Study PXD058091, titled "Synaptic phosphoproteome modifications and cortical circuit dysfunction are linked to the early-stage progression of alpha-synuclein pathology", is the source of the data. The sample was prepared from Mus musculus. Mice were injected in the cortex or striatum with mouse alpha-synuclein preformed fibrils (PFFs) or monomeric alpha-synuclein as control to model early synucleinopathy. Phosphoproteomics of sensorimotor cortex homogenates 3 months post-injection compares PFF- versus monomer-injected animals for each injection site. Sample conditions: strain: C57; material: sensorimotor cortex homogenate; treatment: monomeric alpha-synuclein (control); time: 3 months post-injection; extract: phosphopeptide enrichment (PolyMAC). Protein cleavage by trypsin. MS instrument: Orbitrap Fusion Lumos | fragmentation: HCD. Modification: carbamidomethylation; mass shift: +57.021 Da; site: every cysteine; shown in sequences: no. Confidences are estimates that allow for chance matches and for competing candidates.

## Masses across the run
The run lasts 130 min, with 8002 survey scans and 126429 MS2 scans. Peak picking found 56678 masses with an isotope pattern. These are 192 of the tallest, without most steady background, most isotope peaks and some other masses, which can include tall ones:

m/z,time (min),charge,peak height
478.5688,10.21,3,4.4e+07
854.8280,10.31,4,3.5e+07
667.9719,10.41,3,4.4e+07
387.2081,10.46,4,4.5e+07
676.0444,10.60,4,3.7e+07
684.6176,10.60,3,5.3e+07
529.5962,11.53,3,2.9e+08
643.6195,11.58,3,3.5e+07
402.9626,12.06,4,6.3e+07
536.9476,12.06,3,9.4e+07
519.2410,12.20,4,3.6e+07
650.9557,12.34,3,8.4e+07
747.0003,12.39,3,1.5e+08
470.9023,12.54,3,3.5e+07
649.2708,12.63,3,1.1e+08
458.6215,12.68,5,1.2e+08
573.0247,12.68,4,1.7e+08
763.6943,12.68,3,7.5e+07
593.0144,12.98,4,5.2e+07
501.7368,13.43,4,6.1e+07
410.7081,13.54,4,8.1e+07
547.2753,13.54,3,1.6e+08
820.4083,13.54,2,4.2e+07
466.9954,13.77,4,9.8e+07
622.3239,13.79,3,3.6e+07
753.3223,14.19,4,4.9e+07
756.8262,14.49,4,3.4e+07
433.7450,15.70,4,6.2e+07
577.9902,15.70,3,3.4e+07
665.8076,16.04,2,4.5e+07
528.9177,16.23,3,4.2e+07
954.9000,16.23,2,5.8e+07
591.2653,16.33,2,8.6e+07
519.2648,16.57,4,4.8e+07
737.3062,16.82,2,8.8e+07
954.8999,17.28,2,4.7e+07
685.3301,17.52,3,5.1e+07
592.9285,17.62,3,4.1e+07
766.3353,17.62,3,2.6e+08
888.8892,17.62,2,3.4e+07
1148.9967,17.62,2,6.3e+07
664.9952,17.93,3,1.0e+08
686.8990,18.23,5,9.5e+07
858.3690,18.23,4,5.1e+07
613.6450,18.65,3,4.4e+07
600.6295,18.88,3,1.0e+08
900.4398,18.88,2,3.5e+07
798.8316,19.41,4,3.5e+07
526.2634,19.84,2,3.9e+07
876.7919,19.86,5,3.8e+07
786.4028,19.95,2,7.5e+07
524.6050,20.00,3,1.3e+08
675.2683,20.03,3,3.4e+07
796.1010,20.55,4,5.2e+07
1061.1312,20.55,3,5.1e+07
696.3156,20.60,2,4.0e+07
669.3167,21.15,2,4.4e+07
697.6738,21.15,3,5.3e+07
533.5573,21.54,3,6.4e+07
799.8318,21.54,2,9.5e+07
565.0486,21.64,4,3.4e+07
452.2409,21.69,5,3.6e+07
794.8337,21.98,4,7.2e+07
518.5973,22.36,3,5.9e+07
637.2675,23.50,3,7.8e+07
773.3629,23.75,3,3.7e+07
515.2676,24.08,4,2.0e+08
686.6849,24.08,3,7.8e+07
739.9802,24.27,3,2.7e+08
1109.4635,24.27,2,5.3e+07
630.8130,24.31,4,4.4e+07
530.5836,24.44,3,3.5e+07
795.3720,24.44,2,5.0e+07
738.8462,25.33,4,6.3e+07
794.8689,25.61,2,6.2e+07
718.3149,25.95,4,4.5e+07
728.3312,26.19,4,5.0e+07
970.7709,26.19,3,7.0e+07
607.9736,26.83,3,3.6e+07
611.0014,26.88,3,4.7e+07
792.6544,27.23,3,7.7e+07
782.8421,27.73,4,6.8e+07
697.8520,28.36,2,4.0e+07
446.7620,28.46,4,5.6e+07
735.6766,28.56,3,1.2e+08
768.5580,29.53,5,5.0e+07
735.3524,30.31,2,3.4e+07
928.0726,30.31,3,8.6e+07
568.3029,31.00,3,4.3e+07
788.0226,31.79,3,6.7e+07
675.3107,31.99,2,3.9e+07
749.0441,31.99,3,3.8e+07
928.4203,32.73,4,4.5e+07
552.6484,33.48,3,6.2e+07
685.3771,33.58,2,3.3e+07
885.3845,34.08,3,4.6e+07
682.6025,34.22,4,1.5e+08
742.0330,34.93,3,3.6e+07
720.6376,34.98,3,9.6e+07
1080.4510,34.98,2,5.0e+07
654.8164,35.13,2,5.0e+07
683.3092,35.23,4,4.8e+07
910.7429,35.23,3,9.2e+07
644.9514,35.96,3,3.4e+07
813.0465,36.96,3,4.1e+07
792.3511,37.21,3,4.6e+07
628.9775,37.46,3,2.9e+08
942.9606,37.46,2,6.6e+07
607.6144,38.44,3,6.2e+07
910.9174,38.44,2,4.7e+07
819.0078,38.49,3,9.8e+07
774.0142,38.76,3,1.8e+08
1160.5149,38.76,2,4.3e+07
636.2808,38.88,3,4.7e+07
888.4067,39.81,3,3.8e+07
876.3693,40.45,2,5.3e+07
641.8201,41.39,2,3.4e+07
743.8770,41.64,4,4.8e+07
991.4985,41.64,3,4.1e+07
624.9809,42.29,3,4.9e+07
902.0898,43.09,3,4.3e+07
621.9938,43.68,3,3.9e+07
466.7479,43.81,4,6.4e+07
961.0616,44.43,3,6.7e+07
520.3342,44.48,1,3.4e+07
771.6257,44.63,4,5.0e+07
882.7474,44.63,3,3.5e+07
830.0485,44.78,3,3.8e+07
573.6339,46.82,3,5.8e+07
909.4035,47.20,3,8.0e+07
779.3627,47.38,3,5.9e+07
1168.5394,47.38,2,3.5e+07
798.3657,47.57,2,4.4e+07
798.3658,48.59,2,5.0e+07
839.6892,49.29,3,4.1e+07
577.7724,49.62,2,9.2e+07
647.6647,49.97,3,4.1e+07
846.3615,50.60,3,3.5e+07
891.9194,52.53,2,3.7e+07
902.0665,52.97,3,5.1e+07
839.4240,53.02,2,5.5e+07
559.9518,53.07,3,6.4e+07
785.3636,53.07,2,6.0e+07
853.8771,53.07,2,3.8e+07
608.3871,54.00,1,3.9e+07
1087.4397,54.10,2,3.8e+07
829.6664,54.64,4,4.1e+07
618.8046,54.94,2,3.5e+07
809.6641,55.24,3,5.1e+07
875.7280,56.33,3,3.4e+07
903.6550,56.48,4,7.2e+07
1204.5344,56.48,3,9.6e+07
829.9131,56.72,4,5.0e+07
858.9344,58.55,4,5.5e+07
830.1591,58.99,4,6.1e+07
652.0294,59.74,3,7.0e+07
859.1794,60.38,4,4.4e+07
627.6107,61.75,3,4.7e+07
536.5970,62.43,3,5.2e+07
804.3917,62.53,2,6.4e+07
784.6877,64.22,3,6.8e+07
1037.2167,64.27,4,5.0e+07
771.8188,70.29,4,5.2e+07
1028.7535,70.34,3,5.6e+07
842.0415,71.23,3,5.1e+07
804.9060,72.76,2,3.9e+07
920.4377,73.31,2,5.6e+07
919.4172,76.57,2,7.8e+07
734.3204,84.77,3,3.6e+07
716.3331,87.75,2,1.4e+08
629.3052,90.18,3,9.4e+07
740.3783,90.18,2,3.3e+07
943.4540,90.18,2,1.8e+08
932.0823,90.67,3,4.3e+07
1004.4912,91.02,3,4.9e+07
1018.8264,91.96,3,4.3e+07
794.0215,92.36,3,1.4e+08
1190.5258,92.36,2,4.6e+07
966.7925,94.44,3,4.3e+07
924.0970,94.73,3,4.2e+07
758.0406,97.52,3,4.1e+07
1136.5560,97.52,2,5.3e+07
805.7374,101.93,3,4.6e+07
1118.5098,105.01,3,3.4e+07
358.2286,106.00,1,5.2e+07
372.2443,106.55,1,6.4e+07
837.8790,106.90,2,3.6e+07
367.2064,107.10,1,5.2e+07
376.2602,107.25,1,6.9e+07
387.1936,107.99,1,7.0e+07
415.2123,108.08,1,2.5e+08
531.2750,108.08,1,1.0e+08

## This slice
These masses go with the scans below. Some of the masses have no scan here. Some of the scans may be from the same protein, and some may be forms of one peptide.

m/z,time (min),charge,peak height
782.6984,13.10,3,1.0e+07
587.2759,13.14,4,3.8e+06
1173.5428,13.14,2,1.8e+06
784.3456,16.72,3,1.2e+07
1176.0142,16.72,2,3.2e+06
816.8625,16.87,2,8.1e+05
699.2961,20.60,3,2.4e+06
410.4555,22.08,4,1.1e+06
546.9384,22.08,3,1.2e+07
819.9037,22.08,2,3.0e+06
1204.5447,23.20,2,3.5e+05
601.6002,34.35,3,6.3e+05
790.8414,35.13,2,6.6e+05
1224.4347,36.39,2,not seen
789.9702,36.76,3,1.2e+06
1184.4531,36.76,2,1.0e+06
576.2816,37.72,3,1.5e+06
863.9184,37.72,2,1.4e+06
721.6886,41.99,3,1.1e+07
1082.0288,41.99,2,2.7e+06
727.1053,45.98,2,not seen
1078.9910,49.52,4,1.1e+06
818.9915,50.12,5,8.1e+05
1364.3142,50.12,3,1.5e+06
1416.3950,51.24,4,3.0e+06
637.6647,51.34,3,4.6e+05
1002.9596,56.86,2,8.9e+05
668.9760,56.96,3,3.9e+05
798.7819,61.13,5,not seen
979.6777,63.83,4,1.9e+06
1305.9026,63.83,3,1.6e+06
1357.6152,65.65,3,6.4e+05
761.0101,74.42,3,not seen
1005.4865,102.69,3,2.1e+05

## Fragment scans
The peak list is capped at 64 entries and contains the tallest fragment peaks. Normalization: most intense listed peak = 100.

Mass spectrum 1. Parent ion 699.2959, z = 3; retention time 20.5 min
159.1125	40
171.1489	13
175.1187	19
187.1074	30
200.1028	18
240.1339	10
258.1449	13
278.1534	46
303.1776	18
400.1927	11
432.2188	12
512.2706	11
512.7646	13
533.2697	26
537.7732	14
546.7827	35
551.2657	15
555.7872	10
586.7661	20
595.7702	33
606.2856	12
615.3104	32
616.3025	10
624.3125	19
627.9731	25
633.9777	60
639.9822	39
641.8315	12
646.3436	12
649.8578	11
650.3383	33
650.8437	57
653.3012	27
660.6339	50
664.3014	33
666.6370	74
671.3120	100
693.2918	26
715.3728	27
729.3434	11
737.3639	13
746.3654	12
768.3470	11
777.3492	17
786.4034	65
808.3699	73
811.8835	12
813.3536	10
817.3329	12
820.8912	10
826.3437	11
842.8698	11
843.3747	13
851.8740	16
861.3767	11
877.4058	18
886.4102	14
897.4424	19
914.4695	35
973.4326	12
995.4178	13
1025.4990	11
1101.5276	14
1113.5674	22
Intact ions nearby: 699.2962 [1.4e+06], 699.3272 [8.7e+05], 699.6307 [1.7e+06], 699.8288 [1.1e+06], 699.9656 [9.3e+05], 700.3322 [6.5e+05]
Best match: ENRTST(+79.97)PVRS(+79.97)PGGSTMMK
Confidence: uncertain
Lower-ranked matches: ENRTS(+79.97)TPVRS(+79.97)PGGSTMMK (outside chance); ENRT(+79.97)STPVRS(+79.97)PGGSTMMK (outside chance)
Peak labels (top candidate): {"278.15": "y2", "400.19": "b3", "512.27": "b9-98^2+", "595.77": "b10-98^2+", "615.31": "y12-98^2+", "664.30": "y12^2+", "666.64": "precursor-98^3+", "671.31": "b6-98", "693.29": "b11^2+", "808.37": "y8", "877.41": "y9-98"}

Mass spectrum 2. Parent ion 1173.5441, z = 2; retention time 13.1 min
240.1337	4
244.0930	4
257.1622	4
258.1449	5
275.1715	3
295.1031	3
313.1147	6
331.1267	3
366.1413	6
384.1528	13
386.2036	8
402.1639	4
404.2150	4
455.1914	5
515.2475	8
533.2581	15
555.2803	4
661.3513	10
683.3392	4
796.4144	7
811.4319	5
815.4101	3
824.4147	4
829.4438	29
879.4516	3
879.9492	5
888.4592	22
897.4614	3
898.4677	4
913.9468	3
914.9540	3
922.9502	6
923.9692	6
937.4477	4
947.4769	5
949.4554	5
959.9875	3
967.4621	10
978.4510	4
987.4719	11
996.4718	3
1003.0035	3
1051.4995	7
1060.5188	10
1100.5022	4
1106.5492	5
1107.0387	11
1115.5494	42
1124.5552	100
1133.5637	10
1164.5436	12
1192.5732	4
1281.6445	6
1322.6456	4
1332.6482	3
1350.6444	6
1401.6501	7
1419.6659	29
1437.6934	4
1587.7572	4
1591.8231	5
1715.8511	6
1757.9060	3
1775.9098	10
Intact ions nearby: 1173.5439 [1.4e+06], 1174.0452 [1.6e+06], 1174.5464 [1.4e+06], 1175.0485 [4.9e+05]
Best match: ENSAAPSPGRPQSAS(+79.97)PAKEEQK
Confidence: secure
Peak labels: {"240.13": "AAP internal", "244.09": "b2", "257.16": "y2-18", "258.14": "y2-17", "275.17": "y2", "313.11": "b3-18", "331.13": "b3", "384.15": "b4-18", "386.20": "y3-18", "402.16": "b4", "404.22": "y3", "455.19": "b5-18", "515.25": "y4-18", "533.26": "y4", "555.28": "PAKEE internal", "661.35": "y5", "683.34": "PAKEEQ internal", "796.41": "y15-98^2+", "811.43": "y7-18", "829.44": "y7", "888.46": "y17-98^2+", "898.47": "y8-98", "922.95": "b19-98^2+", "923.97": "y18-98^2+", "937.45": "y17^2+", "949.46": "b10-18", "967.46": "b10", "987.47": "b20-98^2+", "1003.00": "y20-98^2+", "1051.50": "b21-98^2+", "1124.56": "precursor-98^2+", "1164.54": "precursor-18^2+", "1192.57": "b12", "1281.64": "y12-98", "1322.65": "a14", "1350.64": "b14", "1419.67": "b15-98", "1587.76": "b17-98", "1591.82": "y15-98", "1715.85": "b18-98", "1775.91": "y17-98"}

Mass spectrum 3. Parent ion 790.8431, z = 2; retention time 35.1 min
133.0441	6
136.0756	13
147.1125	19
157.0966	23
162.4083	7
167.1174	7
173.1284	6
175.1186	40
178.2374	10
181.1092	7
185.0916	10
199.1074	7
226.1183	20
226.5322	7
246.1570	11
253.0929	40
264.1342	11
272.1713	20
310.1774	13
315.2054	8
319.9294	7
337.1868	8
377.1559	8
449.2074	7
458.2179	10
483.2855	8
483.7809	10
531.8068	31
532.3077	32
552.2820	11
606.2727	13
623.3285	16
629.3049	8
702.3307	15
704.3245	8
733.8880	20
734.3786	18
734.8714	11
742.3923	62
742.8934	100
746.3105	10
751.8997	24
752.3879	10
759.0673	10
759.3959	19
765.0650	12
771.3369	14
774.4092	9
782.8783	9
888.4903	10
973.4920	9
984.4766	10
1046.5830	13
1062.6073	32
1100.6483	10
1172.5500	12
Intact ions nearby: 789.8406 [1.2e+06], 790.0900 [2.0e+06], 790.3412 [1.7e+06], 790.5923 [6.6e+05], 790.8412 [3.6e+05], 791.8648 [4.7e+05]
Best match: unassigned

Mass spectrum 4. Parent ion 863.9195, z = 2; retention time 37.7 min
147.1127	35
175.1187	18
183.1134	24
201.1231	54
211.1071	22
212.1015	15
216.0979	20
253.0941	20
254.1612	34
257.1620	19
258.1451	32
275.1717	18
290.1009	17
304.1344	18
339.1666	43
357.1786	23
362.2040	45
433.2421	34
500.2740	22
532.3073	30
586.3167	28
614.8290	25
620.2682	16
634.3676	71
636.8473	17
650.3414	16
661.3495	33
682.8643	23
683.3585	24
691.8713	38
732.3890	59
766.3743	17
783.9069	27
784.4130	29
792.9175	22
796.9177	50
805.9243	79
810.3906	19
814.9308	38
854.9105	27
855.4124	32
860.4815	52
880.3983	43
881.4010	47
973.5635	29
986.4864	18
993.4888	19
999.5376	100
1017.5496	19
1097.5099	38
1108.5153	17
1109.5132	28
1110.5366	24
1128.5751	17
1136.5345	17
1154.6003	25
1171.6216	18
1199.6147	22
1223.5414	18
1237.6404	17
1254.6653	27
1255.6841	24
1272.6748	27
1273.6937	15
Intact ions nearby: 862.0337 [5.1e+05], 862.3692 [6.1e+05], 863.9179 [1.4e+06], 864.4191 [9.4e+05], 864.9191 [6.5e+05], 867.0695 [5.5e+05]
Best match: EVQTS(+79.97)ELKAEVASQK
Confidence: probable
Peak labels: {"147.11": "y1", "201.12": "a2", "211.11": "b2-18", "257.16": "y2-18", "258.15": "y2-17", "275.17": "y2", "339.17": "b3-18", "357.18": "b3", "362.20": "y3", "433.24": "y4", "532.31": "y5", "586.32": "y11-98^2+", "636.85": "y12-98^2+", "661.35": "y6", "732.39": "y7", "814.93": "precursor-98^2+", "854.91": "precursor-18^2+", "855.41": "precursor-17^2+", "860.48": "y8", "973.56": "y9", "1171.62": "y11-98", "1272.67": "y12-98"}

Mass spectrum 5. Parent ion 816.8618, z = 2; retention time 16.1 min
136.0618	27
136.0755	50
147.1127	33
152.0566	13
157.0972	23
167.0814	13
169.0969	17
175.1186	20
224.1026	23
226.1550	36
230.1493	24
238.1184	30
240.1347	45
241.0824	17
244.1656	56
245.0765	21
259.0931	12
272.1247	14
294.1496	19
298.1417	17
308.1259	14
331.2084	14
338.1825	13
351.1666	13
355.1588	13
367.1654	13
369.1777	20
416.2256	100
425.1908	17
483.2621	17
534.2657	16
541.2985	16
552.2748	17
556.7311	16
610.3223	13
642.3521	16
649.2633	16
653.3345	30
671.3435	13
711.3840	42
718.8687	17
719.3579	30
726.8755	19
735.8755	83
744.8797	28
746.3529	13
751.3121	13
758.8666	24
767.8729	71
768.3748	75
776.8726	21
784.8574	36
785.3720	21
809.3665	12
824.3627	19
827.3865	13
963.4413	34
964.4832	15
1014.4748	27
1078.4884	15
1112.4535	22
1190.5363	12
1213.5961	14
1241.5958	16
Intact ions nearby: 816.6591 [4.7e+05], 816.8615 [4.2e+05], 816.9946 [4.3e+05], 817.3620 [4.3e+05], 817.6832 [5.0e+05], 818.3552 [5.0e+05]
Best match: TSTPVRS(+79.97)PGGSTMM(+15.99)K
Confidence: favoured
Peak labels: {"147.11": "y1", "230.15": "y2-64", "272.12": "b3-18", "294.15": "y2", "355.16": "y7-18^2+", "369.18": "b4-18", "425.19": "y3", "642.35": "b6", "711.38": "b7-98", "767.87": "precursor-98^2+", "768.37": "precursor-98^2+ 13C", "809.37": "b7", "824.36": "y8", "963.44": "b9", "1190.54": "b12-18", "1241.60": "b13-98"}

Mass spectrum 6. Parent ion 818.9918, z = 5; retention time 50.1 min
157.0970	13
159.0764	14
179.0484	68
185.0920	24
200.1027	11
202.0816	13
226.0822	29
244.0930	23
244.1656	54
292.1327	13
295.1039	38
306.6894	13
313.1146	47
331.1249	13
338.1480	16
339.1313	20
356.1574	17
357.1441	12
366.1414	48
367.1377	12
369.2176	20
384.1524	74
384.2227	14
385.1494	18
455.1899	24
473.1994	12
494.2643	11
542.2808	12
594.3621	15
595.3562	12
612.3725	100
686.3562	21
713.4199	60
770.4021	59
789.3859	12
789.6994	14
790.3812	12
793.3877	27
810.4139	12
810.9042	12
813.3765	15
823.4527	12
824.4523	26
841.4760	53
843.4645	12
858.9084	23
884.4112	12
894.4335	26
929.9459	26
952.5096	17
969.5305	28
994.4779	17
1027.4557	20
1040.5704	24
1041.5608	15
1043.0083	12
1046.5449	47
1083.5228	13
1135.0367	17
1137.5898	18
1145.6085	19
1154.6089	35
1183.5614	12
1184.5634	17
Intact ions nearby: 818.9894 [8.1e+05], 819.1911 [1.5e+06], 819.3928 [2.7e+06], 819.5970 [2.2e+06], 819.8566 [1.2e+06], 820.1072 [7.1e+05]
Best match: ENSAAPS(+79.97)PGRPQSAS(+79.97)PAKEEQKSETLVNAQQTPLGTPK
Confidence: uncertain
Lower-ranked matches: ENSAAPSPGRPQS(+79.97)AS(+79.97)PAKEEQKSETLVNAQQTPLGTPK (outside chance); ENSAAPS(+79.97)PGRPQS(+79.97)ASPAKEEQKSETLVNAQQTPLGTPK (outside chance)
Peak labels (top candidate): {"159.08": "SA internal", "200.10": "AQ internal", "202.08": "NS internal", "226.08": "b2-18", "244.09": "b2", "244.17": "y2", "306.69": "y6^2+", "313.11": "b3-18", "331.12": "b3", "384.15": "b4-18", "384.22": "y4-18", "455.19": "b5-18", "473.20": "b5", "594.36": "y6-18", "612.37": "y6", "713.42": "y7", "824.45": "y8-17", "841.48": "y8", "952.51": "y9-17", "969.53": "y9", "1027.46": "b20-98^2+", "1040.57": "y10", "1137.59": "y11-17", "1154.61": "y11"}

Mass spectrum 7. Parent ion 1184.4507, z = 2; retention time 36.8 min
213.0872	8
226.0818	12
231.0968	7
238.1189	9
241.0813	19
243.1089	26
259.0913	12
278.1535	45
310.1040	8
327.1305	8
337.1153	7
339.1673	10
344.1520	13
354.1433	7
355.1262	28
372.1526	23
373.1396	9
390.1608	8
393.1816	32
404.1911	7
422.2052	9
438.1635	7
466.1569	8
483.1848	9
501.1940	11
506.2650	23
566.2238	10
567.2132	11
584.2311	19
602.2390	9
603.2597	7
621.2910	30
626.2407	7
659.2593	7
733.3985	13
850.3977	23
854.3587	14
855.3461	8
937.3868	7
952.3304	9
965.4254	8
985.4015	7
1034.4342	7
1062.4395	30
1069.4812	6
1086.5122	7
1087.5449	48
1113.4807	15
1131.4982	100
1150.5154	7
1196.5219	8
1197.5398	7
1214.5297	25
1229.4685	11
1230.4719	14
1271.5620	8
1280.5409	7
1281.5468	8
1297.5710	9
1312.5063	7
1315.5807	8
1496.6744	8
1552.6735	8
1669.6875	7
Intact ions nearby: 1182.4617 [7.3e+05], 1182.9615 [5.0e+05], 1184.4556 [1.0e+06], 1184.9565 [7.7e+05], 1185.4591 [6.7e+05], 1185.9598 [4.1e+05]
Best match: EENQTGPTTT(+79.97)PS(+79.97)DTQDLDMK
Confidence: probable
Lower-ranked matches: EENQTGPT(+79.97)TTPS(+79.97)DTQDLDMK (outside chance)
Peak labels (top candidate): {"231.10": "a2", "241.08": "b2-18", "243.11": "NQ internal", "259.09": "b2", "278.15": "y2", "354.14": "ENQ-18 internal", "355.13": "b3-18", "372.15": "ENQ internal", "373.14": "b3", "393.18": "y3", "483.18": "b4-18", "501.19": "b4", "506.27": "y4", "584.23": "b5-18", "602.24": "b5", "621.29": "y5", "659.26": "b6", "850.40": "y7", "965.43": "y8", "1034.43": "y9-98", "1131.50": "y10-98", "1229.47": "y10", "1230.47": "y10 13C", "1312.51": "y11-98"}

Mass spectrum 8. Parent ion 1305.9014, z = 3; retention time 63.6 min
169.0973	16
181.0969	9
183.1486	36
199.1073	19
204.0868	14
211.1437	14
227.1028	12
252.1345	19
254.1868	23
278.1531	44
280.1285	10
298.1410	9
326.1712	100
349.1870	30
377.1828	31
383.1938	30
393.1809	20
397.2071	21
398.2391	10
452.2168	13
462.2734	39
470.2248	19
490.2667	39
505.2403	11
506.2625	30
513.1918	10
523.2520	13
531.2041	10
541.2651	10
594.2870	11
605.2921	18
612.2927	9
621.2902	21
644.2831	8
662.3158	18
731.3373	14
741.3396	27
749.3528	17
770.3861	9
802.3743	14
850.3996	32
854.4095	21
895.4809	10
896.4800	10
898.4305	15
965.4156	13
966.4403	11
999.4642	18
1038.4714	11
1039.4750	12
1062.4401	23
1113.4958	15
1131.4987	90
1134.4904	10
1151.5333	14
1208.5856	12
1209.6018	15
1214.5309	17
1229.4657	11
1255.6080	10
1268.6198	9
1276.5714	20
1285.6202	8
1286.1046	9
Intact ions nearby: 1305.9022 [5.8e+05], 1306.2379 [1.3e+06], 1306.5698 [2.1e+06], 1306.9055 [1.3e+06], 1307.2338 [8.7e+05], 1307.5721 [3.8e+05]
Against scan 7, the neutral mass is about 1547.80 Da heavier. Recurring here: that scan's y2, y3, y4, y5, y7, y8 and y10.
Best match: EPAPLN(+0.98)GSAAELPAT(+79.97)KEENQTGPTTTPS(+79.97)DTQDLDMK
Confidence: probable
Peak labels: {"199.11": "a2", "227.10": "b2", "278.15": "y2", "280.13": "b3-18", "298.14": "b3", "326.17": "PLN(+0.98) internal", "377.18": "b4-18", "383.19": "PLN(+0.98)G internal", "393.18": "y3", "397.21": "APLN(+0.98) internal", "470.22": "PLN(+0.98)GS internal", "490.27": "b5-18", "506.26": "y4", "541.27": "PLN(+0.98)GSA internal", "605.29": "b6-18", "621.29": "y5", "662.32": "b7-18", "731.34": "y6-18", "749.35": "y6", "850.40": "y7", "965.42": "y8", "966.44": "y18-98^2+", "1038.47": "b11", "1039.48": "b11 13C", "1131.50": "y10-98", "1229.47": "y10"}

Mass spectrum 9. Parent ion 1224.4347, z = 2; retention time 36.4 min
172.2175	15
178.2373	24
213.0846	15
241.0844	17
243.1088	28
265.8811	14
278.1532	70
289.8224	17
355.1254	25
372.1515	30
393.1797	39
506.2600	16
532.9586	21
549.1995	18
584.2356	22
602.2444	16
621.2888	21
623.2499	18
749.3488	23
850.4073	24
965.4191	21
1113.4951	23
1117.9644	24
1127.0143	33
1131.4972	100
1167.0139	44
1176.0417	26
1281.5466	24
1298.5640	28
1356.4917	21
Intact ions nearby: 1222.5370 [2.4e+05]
Best match: EENQTGPT(+79.97)TT(+79.97)PS(+79.97)DTQDLDMK
Confidence: uncertain
Lower-ranked matches: EENQTGPTT(+79.97)T(+79.97)PS(+79.97)DTQDLDMK (outside chance); EENQT(+79.97)GPTTT(+79.97)PS(+79.97)DTQDLDMK (outside chance); EENQTGPT(+79.97)T(+79.97)TPS(+79.97)DTQDLDMK (outside chance)
Peak labels (top candidate): {"241.08": "b2-18", "243.11": "NQ internal", "278.15": "y2", "355.13": "b3-18", "372.15": "ENQ internal", "393.18": "y3", "506.26": "y4", "584.24": "b5-18", "602.24": "b5", "621.29": "y5", "749.35": "y6", "850.41": "y7", "965.42": "y8", "1131.50": "y10-98"}

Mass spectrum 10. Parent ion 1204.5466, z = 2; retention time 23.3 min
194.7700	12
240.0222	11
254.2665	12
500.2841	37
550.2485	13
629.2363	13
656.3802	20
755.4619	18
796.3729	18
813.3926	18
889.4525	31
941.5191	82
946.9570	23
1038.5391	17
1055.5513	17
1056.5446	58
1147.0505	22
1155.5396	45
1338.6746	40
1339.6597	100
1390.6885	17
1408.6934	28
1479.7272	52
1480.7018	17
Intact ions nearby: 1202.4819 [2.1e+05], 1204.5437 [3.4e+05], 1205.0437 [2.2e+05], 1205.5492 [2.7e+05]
Best match: AS(+79.97)SATDGQLASPGEN(+0.98)GEVRPGQAK
Confidence: favoured
Lower-ranked matches: ASSATDGQLAS(+79.97)PGENGEVRPGQAK with an M+1 precursor (outside chance)
Peak labels (top candidate): {"500.28": "y5", "656.38": "y6", "755.46": "y7", "889.45": "y18-18^2+", "941.52": "y9", "946.96": "y19-18^2+", "1038.54": "y10-18", "1056.54": "y10", "1339.66": "y13", "1408.69": "y14-18", "1479.73": "y15-18", "1480.70": "y15-17"}

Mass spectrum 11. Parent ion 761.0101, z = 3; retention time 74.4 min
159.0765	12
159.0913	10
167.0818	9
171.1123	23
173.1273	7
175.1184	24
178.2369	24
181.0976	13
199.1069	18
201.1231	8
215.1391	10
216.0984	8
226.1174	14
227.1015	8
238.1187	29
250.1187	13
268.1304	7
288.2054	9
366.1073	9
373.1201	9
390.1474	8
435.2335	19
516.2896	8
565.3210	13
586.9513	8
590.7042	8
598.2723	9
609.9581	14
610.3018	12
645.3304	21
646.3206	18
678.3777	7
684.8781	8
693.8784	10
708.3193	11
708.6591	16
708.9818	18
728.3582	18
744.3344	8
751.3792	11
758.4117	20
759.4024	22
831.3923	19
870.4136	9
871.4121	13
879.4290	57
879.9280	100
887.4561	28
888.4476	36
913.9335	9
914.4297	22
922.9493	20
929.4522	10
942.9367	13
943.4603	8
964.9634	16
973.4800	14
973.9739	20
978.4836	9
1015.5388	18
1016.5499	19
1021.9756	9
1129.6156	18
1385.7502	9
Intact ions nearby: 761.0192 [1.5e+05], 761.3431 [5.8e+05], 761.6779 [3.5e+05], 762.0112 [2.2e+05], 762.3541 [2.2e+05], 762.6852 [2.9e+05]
Best match: SAPTS(+79.97)PCDQELKELENNIR
Confidence: favoured
Lower-ranked matches: S(+79.97)APTSPCDQELKELENNIR (outside chance); SAPT(+79.97)SPCDQELKELENNIR (outside chance)
Peak labels (top candidate): {"159.08": "b2", "175.12": "y1", "238.12": "b3-18", "288.21": "y2", "366.11": "PTS(+79.97) internal", "373.12": "PCD internal", "435.23": "y7-18^2+", "516.29": "y4", "645.33": "y5", "708.32": "y17^3+", "708.66": "y17^3+ 13C", "728.36": "precursor-98^3+", "758.41": "y6", "870.41": "y14-18^2+", "879.43": "y14^2+", "879.93": "y14^2+ 13C", "887.46": "y7", "913.93": "y15-98^2+", "1015.54": "y8", "1016.55": "y8 13C", "1385.75": "y11"}

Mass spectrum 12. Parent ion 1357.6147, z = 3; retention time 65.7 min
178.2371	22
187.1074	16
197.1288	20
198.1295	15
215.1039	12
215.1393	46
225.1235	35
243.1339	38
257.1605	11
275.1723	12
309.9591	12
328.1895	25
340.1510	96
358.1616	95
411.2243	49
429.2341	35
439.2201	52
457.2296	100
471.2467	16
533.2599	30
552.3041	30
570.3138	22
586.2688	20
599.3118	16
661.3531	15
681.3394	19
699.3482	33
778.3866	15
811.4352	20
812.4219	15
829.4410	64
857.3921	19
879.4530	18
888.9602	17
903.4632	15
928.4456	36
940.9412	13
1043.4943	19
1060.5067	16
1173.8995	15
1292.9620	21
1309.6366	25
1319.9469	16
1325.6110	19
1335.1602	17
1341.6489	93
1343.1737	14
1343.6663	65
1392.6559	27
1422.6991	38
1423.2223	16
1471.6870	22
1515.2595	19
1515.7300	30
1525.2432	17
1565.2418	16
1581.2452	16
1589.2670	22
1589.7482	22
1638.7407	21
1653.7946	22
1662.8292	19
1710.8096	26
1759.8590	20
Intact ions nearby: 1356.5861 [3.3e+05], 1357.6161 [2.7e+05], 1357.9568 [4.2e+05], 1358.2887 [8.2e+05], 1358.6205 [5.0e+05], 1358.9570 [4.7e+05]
Best match: EIDVLEFGESAPAASKENSAAPS(+79.97)PGRPQSAS(+79.97)PAKEEQK with an M+1 precursor
Confidence: uncertain
Lower-ranked matches: EIDVLEFGESAPAASKENSAAPSPGRPQS(+79.97)AS(+79.97)PAKEEQK with an M+1 precursor (outside chance); EIDVLEFGESAPAASKENSAAPS(+79.97)PGRPQS(+79.97)ASPAKEEQK with an M+1 precursor (outside chance)
Peak labels (top candidate): {"187.11": "DV-28 internal", "215.10": "DV internal", "215.14": "a2", "225.12": "b2-18", "243.13": "b2", "257.16": "y2-18", "275.17": "y2", "328.19": "IDV internal", "340.15": "b3-18", "358.16": "b3", "429.23": "a4", "439.22": "b4-18", "457.23": "b4", "533.26": "y4", "552.30": "b5-18", "570.31": "b5", "661.35": "y5", "681.34": "b6-18", "811.44": "y7-18", "812.42": "y7-17", "829.44": "y7", "928.45": "y17-98^2+"}

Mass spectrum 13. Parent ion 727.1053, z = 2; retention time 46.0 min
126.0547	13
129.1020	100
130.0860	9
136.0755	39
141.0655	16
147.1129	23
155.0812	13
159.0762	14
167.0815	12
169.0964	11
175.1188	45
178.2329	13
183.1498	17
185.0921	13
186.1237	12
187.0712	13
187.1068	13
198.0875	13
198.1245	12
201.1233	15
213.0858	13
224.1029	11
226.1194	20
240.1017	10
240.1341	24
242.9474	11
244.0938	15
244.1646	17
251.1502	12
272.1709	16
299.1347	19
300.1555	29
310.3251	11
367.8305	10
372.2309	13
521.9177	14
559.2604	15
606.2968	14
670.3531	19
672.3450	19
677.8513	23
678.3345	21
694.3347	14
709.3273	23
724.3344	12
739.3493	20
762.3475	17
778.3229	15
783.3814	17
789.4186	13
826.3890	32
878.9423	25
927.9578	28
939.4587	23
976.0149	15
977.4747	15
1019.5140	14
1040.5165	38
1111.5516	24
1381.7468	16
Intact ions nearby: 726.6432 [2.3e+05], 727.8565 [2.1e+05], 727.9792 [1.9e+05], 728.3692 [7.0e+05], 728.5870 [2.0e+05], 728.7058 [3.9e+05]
Best match: none found

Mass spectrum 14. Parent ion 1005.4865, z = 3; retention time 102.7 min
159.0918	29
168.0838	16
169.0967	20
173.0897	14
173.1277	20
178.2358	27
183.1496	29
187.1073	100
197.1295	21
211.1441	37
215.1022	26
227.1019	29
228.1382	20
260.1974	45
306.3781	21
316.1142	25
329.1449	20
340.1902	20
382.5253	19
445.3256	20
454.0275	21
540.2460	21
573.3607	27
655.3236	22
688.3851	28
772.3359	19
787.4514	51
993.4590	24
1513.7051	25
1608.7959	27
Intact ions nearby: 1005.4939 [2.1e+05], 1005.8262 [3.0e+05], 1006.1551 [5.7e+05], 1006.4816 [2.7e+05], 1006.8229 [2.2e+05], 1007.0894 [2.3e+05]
Best match: DVNNFDQDFTREEPILT(+79.97)LVDEAIIK
Confidence: uncertain
Lower-ranked matches: DVNNFDQDFT(+79.97)REEPILTLVDEAIIK (outside chance)
Peak labels (top candidate): {"187.11": "a2", "215.10": "b2", "260.20": "y2", "316.11": "DEA internal", "329.14": "b3", "573.36": "y5", "688.39": "y6", "787.45": "y7"}

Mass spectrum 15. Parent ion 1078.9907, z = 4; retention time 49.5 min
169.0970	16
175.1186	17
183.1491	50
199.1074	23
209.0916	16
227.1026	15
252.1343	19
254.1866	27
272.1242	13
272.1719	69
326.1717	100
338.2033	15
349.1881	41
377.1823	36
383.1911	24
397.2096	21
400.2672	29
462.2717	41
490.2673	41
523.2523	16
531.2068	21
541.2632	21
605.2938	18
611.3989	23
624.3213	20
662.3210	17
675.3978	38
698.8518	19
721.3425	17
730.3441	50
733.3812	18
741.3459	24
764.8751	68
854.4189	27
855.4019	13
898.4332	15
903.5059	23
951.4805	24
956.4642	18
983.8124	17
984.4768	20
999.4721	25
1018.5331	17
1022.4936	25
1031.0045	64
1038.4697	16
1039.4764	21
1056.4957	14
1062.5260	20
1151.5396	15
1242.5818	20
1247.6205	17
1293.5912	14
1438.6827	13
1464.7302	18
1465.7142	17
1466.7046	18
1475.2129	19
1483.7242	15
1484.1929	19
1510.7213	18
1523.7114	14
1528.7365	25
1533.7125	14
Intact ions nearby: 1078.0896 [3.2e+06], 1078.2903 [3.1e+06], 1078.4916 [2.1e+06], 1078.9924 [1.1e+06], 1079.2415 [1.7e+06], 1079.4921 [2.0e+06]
Best match: EPAPLNGS(+79.97)AAELPATKEENQTGPTTTPS(+79.97)DTQDLDM(+15.99)KKPR with an M+1 precursor
Confidence: outside chance
Lower-ranked matches: EPAPLNGSAAELPATKEENQTGPTTT(+79.97)PS(+79.97)DTQDLDM(+15.99)KKPR with an M+1 precursor (outside chance); EPAPLNGSAAELPATKEENQT(+79.97)GPTTTPS(+79.97)DTQDLDM(+15.99)KKPR with an M+1 precursor (outside chance); EPAPLNGSAAELPAT(+79.97)KEENQTGPTTTPS(+79.97)DTQDLDM(+15.99)KKPR with an M+1 precursor (outside chance)
Peak labels (top candidate): {"175.12": "y1", "199.11": "a2", "209.09": "b2-18", "227.10": "b2", "272.12": "AAE internal", "272.17": "y2", "338.20": "y5^2+", "377.18": "b4-18", "400.27": "y3", "490.27": "b5-18", "605.29": "b6-17", "611.40": "y5-64", "624.32": "y10^2+", "662.32": "b7-17", "675.40": "y5", "764.88": "y13-98^2+", "903.51": "y7", "1018.53": "y8", "1242.58": "b24^2+", "1528.74": "y13-98"}

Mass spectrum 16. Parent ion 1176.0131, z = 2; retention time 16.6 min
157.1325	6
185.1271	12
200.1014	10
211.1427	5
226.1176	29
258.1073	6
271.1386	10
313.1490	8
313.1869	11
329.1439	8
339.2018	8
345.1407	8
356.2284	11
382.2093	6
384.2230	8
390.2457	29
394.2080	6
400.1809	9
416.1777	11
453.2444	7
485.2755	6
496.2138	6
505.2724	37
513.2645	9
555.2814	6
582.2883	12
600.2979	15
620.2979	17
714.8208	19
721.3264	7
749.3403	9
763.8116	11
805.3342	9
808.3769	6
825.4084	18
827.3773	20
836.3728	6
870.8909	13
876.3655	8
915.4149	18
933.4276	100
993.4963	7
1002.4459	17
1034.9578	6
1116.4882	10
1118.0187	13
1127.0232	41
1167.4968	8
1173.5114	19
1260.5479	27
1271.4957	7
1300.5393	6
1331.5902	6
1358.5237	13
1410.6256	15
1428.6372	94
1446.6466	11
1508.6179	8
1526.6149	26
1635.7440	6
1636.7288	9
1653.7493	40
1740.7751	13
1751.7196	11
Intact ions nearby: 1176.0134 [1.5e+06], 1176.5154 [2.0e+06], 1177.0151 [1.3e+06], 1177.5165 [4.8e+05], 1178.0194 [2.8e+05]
Best match: LAAGAESPQPASGNS(+79.97)PSEDDRSK
Confidence: secure
Peak labels: {"157.13": "a2", "185.13": "b2", "200.10": "AAG internal", "226.12": "PQ internal", "258.11": "GAE internal", "271.14": "AAGA internal", "313.15": "SPQ internal", "313.19": "b4", "329.14": "AGAE internal", "345.14": "GAES internal", "356.23": "a5", "384.22": "b5", "390.25": "y3", "394.21": "PQPA internal", "505.27": "y4", "513.26": "b6", "582.29": "b7-18", "600.30": "b7", "620.30": "y5", "714.82": "y14-98^2+", "749.34": "y6", "763.81": "y14^2+", "808.38": "b9-17", "825.41": "b9", "827.38": "y16-98^2+", "836.37": "y7", "870.89": "y17-98^2+", "876.37": "y16^2+", "915.41": "y8-18", "933.43": "y8", "993.50": "b11", "1002.45": "y9-98", "1034.96": "y21-98^2+", "1116.49": "y10-98", "1127.02": "precursor-98^2+", "1167.50": "precursor-17^2+", "1173.51": "y11-98", "1260.55": "y12-98", "1271.50": "y11", "1331.59": "y13-98", "1358.52": "y12", "1428.64": "y14-98", "1526.61": "y14", "1653.75": "y16-98", "1740.78": "y17-98", "1751.72": "y16"}

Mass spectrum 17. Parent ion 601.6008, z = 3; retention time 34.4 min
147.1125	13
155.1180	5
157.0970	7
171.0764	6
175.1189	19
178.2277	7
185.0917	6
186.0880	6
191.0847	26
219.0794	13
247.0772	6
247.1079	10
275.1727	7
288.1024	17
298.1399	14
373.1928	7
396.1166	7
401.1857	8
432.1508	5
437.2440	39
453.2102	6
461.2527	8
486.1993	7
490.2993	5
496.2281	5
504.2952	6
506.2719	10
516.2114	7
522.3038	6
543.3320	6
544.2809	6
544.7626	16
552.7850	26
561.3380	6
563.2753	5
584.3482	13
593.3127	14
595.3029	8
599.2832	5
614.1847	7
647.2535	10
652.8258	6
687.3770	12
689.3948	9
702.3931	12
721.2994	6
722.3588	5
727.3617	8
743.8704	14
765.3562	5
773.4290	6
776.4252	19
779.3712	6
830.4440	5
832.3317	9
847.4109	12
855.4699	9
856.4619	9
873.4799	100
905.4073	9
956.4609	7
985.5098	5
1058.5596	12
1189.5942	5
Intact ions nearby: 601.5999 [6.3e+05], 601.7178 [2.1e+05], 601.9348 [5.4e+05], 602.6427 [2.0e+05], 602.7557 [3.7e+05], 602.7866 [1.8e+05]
Best match: SMS(+79.97)LDMGQPSQANTKK
Confidence: secure
Peak labels: {"147.11": "y1", "157.10": "PS-28 internal", "185.09": "PS internal", "186.09": "GQ internal", "191.08": "a2", "219.08": "b2", "247.08": "DM internal", "288.10": "b3-98", "396.12": "S(+79.97)LD internal", "401.19": "b4-98", "437.24": "y8^2+", "490.30": "y4", "516.21": "b5-98", "543.33": "y5-18", "561.34": "y5", "595.30": "y11^2+", "599.28": "PSQANT internal", "614.18": "b5", "647.25": "b6-98", "689.39": "y6", "743.87": "y14-98^2+", "776.43": "y7", "832.33": "b8-98", "855.47": "y8-18", "856.46": "y8-17", "873.48": "y8", "1058.56": "y10", "1189.59": "y11"}

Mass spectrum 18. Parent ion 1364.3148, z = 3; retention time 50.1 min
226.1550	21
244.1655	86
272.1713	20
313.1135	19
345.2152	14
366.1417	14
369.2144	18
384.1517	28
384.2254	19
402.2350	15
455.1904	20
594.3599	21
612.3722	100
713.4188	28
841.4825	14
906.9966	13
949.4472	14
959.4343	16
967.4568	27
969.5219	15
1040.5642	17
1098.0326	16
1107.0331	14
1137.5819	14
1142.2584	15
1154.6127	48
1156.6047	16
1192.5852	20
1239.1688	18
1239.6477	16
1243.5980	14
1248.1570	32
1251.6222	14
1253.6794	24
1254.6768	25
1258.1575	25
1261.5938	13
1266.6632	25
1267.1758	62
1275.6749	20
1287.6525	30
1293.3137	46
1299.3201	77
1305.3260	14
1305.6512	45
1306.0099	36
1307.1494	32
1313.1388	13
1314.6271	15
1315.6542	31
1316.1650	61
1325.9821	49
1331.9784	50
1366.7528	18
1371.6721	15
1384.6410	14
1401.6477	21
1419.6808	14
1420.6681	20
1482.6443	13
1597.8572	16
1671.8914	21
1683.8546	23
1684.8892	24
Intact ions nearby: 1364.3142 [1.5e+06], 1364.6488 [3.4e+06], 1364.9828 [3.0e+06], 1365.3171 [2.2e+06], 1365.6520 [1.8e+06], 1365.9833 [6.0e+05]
Best match: ENSAAPSPGRPQSAS(+79.97)PAKEEQKS(+79.97)ETLVNAQQTPLGTPK
Confidence: uncertain
Lower-ranked matches: ENSAAPSPGRPQSAS(+79.97)PAKEEQKSET(+79.97)LVNAQQTPLGTPK (outside chance); ENSAAPSPGRPQS(+79.97)ASPAKEEQKS(+79.97)ETLVNAQQTPLGTPK (outside chance); ENSAAPSPGRPQS(+79.97)AS(+79.97)PAKEEQKSETLVNAQQTPLGTPK (outside chance)
Peak labels (top candidate): {"226.16": "y2-18", "244.17": "y2", "313.11": "b3-18", "345.22": "y3", "369.21": "TPLG internal", "384.15": "b4-18", "384.23": "y4-18", "402.24": "y4", "455.19": "b5-18", "594.36": "y6-18", "612.37": "y6", "713.42": "y7", "841.48": "y8", "949.45": "b10-18", "967.46": "b10", "969.52": "y9", "1040.56": "y10", "1137.58": "y11-17", "1154.61": "y11", "1192.59": "b12", "1253.68": "y12", "1254.68": "y12 13C", "1261.59": "b13-18", "1287.65": "y23^2+", "1366.75": "y13", "1419.68": "b15-98"}

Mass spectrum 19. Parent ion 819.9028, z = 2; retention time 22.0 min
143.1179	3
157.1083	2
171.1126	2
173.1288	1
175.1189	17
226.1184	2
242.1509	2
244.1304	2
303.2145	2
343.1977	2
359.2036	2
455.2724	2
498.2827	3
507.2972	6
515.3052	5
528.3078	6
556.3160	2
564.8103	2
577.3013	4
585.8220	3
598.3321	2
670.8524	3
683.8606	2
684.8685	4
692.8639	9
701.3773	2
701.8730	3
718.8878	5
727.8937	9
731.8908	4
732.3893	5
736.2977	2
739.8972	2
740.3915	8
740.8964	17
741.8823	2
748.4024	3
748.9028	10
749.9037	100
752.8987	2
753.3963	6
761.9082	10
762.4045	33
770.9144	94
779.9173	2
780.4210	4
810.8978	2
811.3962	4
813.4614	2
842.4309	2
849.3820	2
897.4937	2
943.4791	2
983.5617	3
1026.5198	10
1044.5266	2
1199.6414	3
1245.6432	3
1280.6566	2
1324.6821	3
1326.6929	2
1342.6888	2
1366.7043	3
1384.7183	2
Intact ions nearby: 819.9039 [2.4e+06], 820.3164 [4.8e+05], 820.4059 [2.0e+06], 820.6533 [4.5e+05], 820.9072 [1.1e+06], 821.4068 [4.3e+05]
Best match: GLAEDVTRTT(+79.97)PSRR
Confidence: probable
Peak labels: {"143.12": "a2", "157.11": "y1-18", "171.11": "b2", "175.12": "y1", "242.15": "b3", "359.20": "TRT internal", "498.28": "y4-17", "515.31": "y4", "528.31": "y9-98^2+", "577.30": "y9^2+", "585.82": "y10-98^2+", "598.33": "y5-98", "683.86": "b13-98^2+", "770.91": "precursor-98^2+", "810.90": "precursor-18^2+", "811.40": "precursor-17^2+", "842.43": "b8", "943.48": "b9", "1026.52": "b10-98", "1366.70": "b13-98"}

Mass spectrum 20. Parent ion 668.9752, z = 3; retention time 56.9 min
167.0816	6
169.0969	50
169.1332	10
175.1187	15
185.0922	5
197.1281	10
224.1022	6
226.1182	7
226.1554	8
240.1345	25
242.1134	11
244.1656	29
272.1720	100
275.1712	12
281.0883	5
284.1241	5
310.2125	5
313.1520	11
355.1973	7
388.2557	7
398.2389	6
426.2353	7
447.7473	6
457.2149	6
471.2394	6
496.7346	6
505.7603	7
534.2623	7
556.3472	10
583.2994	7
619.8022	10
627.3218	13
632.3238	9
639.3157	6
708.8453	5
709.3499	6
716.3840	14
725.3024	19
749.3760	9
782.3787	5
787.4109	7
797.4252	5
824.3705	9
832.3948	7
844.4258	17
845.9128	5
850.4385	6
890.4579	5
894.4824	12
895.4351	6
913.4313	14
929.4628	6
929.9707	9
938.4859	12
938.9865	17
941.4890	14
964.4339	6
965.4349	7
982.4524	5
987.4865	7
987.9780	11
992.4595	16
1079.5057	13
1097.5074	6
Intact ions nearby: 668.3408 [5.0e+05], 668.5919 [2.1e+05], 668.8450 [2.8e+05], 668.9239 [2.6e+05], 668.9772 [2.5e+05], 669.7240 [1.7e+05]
Best match: GSEGYLAATYPAVGQTS(+79.97)PR
Confidence: probable
Lower-ranked matches: GSEGYLAATYPAVGQT(+79.97)SPR (outside chance)
Peak labels (top candidate): {"175.12": "y1", "272.17": "y2", "447.75": "y9-98^2+", "496.73": "y9^2+", "627.32": "y6-98", "725.30": "y6", "797.43": "y8-98", "824.37": "y7", "832.39": "b9-18", "894.48": "y9-98", "965.43": "y18-18^2+", "992.46": "y9"}

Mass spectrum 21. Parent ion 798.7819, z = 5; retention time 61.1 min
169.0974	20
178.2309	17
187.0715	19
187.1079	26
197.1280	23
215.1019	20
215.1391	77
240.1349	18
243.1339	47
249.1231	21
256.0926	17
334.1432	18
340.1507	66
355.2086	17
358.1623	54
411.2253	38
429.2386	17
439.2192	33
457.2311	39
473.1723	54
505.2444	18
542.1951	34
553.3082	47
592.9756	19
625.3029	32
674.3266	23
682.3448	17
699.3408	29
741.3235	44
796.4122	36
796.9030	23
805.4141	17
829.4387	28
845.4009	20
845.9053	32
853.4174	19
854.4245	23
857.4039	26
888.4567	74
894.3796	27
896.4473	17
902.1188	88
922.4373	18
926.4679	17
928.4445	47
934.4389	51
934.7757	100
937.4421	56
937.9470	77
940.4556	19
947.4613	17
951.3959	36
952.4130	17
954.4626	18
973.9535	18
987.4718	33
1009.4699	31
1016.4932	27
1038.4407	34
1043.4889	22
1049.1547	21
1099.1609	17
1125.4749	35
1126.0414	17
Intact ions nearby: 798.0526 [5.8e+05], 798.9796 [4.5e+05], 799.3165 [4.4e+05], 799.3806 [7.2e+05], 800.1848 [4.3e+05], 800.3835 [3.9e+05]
Best match: EIDVLEFGESAPAASKENSAAPSPGRPQSAS(+79.97)PAKEEQK
Confidence: uncertain
Lower-ranked matches: EIDVLEFGESAPAASKENSAAPSPGRPQS(+79.97)ASPAKEEQK (outside chance)
Peak labels (top candidate): {"215.14": "a2", "240.13": "APA internal", "243.13": "b2", "340.15": "b3-18", "358.16": "b3", "439.22": "b4-18", "457.23": "b4", "625.30": "y17^3+", "796.41": "y15-98^2+", "829.44": "y7", "845.40": "y15^2+", "845.91": "y15^2+ 13C", "888.46": "y17-98^2+", "928.44": "y17-18^2+", "937.44": "y17^2+", "937.95": "y17^2+ 13C", "1043.49": "y20-17^2+"}

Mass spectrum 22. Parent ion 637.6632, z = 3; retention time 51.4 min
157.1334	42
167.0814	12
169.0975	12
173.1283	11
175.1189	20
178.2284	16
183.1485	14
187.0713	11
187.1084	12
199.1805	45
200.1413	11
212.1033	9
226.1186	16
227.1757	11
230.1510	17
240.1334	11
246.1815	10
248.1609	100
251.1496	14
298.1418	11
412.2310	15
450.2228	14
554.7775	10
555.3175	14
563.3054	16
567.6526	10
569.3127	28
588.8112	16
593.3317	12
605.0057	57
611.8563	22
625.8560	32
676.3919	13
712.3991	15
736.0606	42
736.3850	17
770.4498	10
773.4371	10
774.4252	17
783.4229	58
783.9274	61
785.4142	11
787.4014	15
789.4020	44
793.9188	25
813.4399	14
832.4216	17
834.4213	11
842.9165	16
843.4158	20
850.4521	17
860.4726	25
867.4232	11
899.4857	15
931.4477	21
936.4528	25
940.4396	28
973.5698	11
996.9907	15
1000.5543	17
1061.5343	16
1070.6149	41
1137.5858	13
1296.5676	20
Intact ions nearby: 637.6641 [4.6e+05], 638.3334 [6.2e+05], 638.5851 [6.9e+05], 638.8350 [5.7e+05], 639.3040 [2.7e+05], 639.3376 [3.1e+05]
Best match: LLGTRKS(+79.97)FDHLISDTK
Confidence: favoured
Lower-ranked matches: LLGT(+79.97)RKSFDHLISDTK (outside chance)
Peak labels (top candidate): {"199.18": "a2", "227.18": "b2", "230.15": "y2-18", "248.16": "y2", "450.22": "y4", "563.31": "y5", "569.31": "b10-98^2+", "605.01": "precursor-98^3+", "625.86": "b11-98^2+", "676.39": "y6", "783.42": "b14-98^2+", "783.93": "b14-98^2+ 13C", "793.92": "y14-98^2+", "813.44": "y7", "832.42": "b14^2+", "842.92": "y14^2+", "843.42": "y14^2+ 13C", "850.45": "y15-98^2+", "1000.55": "b9-98"}

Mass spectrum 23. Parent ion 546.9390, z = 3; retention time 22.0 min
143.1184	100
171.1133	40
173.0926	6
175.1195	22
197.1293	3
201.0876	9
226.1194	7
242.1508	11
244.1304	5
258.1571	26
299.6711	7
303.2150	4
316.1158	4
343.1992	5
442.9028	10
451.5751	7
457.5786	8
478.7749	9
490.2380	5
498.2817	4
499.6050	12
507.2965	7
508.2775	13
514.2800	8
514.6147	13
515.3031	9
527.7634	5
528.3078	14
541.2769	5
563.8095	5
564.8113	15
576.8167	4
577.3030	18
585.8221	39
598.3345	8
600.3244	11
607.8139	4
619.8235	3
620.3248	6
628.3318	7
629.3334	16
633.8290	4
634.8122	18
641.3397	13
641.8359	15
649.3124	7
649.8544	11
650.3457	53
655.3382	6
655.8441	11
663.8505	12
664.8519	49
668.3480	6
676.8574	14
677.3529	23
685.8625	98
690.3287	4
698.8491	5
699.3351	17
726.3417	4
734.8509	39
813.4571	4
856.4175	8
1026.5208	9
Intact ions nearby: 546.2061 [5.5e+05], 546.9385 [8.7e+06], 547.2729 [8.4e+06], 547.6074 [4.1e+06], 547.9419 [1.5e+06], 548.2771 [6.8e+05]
Same neutral mass as scan 19, at another charge and at about the same time. Recurring here: scan 19's b2, b3, y1, y4 and y9^2+.
Best match: GLAEDVTRTT(+79.97)PSRR
Confidence: favoured
Lower-ranked matches: GLAEDVTRT(+79.97)TPSRR (outside chance); GLAEDVT(+79.97)RTTPSRR (outside chance)
Peak labels (top candidate): {"143.12": "a2", "171.11": "b2", "173.09": "AE-28 internal", "175.12": "y1", "201.09": "AE internal", "242.15": "b3", "258.16": "y4^2+", "316.12": "AED internal", "478.77": "y8-98^2+", "490.24": "y12^3+", "498.28": "y4-17", "514.28": "precursor-98^3+", "514.61": "precursor-98^3+ 13C", "515.30": "y4", "527.76": "y8^2+", "528.31": "y9-98^2+", "577.30": "y9^2+", "585.82": "y10-98^2+", "634.81": "y10^2+", "650.35": "y11-98^2+", "685.86": "y12-98^2+", "690.33": "y11-18^2+", "699.34": "y11^2+", "726.34": "y12-17^2+", "734.85": "y12^2+", "1026.52": "b10-98"}

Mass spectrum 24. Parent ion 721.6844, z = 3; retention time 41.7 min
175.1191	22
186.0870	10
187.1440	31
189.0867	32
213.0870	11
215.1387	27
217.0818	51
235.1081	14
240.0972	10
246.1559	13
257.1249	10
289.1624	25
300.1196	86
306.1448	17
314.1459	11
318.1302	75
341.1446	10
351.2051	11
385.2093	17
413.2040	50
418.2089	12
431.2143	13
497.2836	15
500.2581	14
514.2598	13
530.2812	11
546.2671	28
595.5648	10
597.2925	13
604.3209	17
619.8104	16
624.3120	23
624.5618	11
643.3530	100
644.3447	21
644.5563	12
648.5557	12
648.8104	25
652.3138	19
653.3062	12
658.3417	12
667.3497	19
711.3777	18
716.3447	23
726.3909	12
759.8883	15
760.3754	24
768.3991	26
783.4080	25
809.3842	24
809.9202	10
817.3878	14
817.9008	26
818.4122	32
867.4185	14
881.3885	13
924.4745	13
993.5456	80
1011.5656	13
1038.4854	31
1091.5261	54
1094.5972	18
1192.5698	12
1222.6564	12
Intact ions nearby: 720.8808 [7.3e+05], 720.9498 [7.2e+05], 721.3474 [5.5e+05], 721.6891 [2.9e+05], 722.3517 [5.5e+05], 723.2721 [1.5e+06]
Best match: SETLVNAQQTPLGT(+79.97)PKENR
Confidence: probable
Peak labels: {"175.12": "y1", "186.09": "NA internal", "187.14": "TL-28 internal", "189.09": "a2", "215.14": "TL internal", "217.08": "b2", "257.12": "QQ internal", "289.16": "y2", "300.12": "b3-18", "314.15": "NAQ internal", "318.13": "b3", "413.20": "b4-18", "418.21": "y3", "431.21": "b4", "530.28": "b5", "546.27": "y9^2+", "643.35": "y5", "711.38": "y13-98^2+", "726.39": "y6-98", "760.38": "y13^2+", "768.40": "y14-98^2+", "783.41": "y7-98", "817.39": "y14^2+", "881.39": "y7", "993.55": "y9-98", "1091.53": "y9", "1094.60": "y10-98", "1192.57": "y10", "1222.66": "y11-98"}

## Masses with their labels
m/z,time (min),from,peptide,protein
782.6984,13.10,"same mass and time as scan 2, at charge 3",ENSAAPSPGRPQSAS(+79.97)PAKEEQK,Palm
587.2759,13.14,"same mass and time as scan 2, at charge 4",ENSAAPSPGRPQSAS(+79.97)PAKEEQK,Palm
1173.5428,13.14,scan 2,ENSAAPSPGRPQSAS(+79.97)PAKEEQK,Palm
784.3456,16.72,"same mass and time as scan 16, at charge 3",LAAGAESPQPASGNS(+79.97)PSEDDRSK,Prkce
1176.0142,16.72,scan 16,LAAGAESPQPASGNS(+79.97)PSEDDRSK,Prkce
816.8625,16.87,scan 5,TSTPVRS(+79.97)PGGSTMM(+15.99)K (uncertain),"Palm, if the peptide is right"
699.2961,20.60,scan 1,ENRTST(+79.97)PVRS(+79.97)PGGSTMMK (site uncertain),Palm
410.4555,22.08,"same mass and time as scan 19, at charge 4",GLAEDVTRTT(+79.97)PSRR,Palm
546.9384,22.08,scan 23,GLAEDVTRTT(+79.97)PSRR (site uncertain),Palm
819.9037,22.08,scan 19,GLAEDVTRTT(+79.97)PSRR,Palm
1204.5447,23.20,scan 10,AS(+79.97)SATDGQLASPGEN(+0.98)GEVRPGQAK (uncertain),"Prkce, if the peptide is right"
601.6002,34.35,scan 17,SMS(+79.97)LDMGQPSQANTKK,Nf1
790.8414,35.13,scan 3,unlabelled,-
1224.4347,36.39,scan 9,EENQTGPT(+79.97)TT(+79.97)PS(+79.97)DTQDLDMK (only a guess),"Palm, if the peptide is right"
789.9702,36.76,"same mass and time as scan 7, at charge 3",EENQTGPTTT(+79.97)PS(+79.97)DTQDLDMK (site uncertain),Palm
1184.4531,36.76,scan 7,EENQTGPTTT(+79.97)PS(+79.97)DTQDLDMK (site uncertain),Palm
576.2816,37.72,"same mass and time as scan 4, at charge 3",EVQTS(+79.97)ELKAEVASQK,Epb41l2
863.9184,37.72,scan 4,EVQTS(+79.97)ELKAEVASQK,Epb41l2
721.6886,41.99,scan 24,SETLVNAQQTPLGT(+79.97)PKENR,Palm
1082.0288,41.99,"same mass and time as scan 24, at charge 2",SETLVNAQQTPLGT(+79.97)PKENR,Palm
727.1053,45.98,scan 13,unlabelled,-
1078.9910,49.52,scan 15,EPAPLNGS(+79.97)AAELPATKEENQTGPTTTPS(+79.97)DTQDLDM(+15.99)KKPR with an M+1 precursor (only a guess),"Palm, if the peptide is right"
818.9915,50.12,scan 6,ENSAAPS(+79.97)PGRPQSAS(+79.97)PAKEEQKSETLVNAQQTPLGTPK (only a guess),"Palm, if the peptide is right"
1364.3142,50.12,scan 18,ENSAAPSPGRPQSAS(+79.97)PAKEEQKS(+79.97)ETLVNAQQTPLGTPK (only a guess),"Palm, if the peptide is right"
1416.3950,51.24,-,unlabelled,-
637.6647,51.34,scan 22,LLGTRKS(+79.97)FDHLISDTK (site uncertain),Nf1
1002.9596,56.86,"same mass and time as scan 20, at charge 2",GSEGYLAATYPAVGQTS(+79.97)PR (site uncertain),Nf1
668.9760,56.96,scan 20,GSEGYLAATYPAVGQTS(+79.97)PR (site uncertain),Nf1
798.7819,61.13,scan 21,EIDVLEFGESAPAASKENSAAPSPGRPQSAS(+79.97)PAKEEQK (only a guess),"Palm, if the peptide is right"
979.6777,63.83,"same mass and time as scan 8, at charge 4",EPAPLN(+0.98)GSAAELPAT(+79.97)KEENQTGPTTTPS(+79.97)DTQDLDMK,Palm
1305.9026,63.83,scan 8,EPAPLN(+0.98)GSAAELPAT(+79.97)KEENQTGPTTTPS(+79.97)DTQDLDMK,Palm
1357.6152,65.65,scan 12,EIDVLEFGESAPAASKENSAAPS(+79.97)PGRPQSAS(+79.97)PAKEEQK with an M+1 precursor (site uncertain),Palm
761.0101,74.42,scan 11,SAPTS(+79.97)PCDQELKELENNIR (site uncertain),Prkce
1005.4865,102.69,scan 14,DVNNFDQDFTREEPILT(+79.97)LVDEAIIK (site uncertain),Prkce

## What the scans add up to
- Scans 1, 2, 7, 8, 12, 19, 23 and 24: 7 peptides of Paralemmin-1 (Palm, Q9Z0P4). These scans cover residues 94-165, 257-270 and 338-373 of its 383 residues. Scans 5, 6, 9, 15, 18 and 21 may belong here too.
- Scans 11, 14 and 16: 3 peptides of Protein kinase C epsilon type (Prkce, P16054). These scans cover residues 323-364 and 694-718 of its 737 residues. Scan 10 may belong here too.
- Scans 17, 20 and 22: 3 peptides of Neurofibromin (Nf1, Q04690). These scans cover residues 2501-2519 and 2523-2554 of its 2841 residues.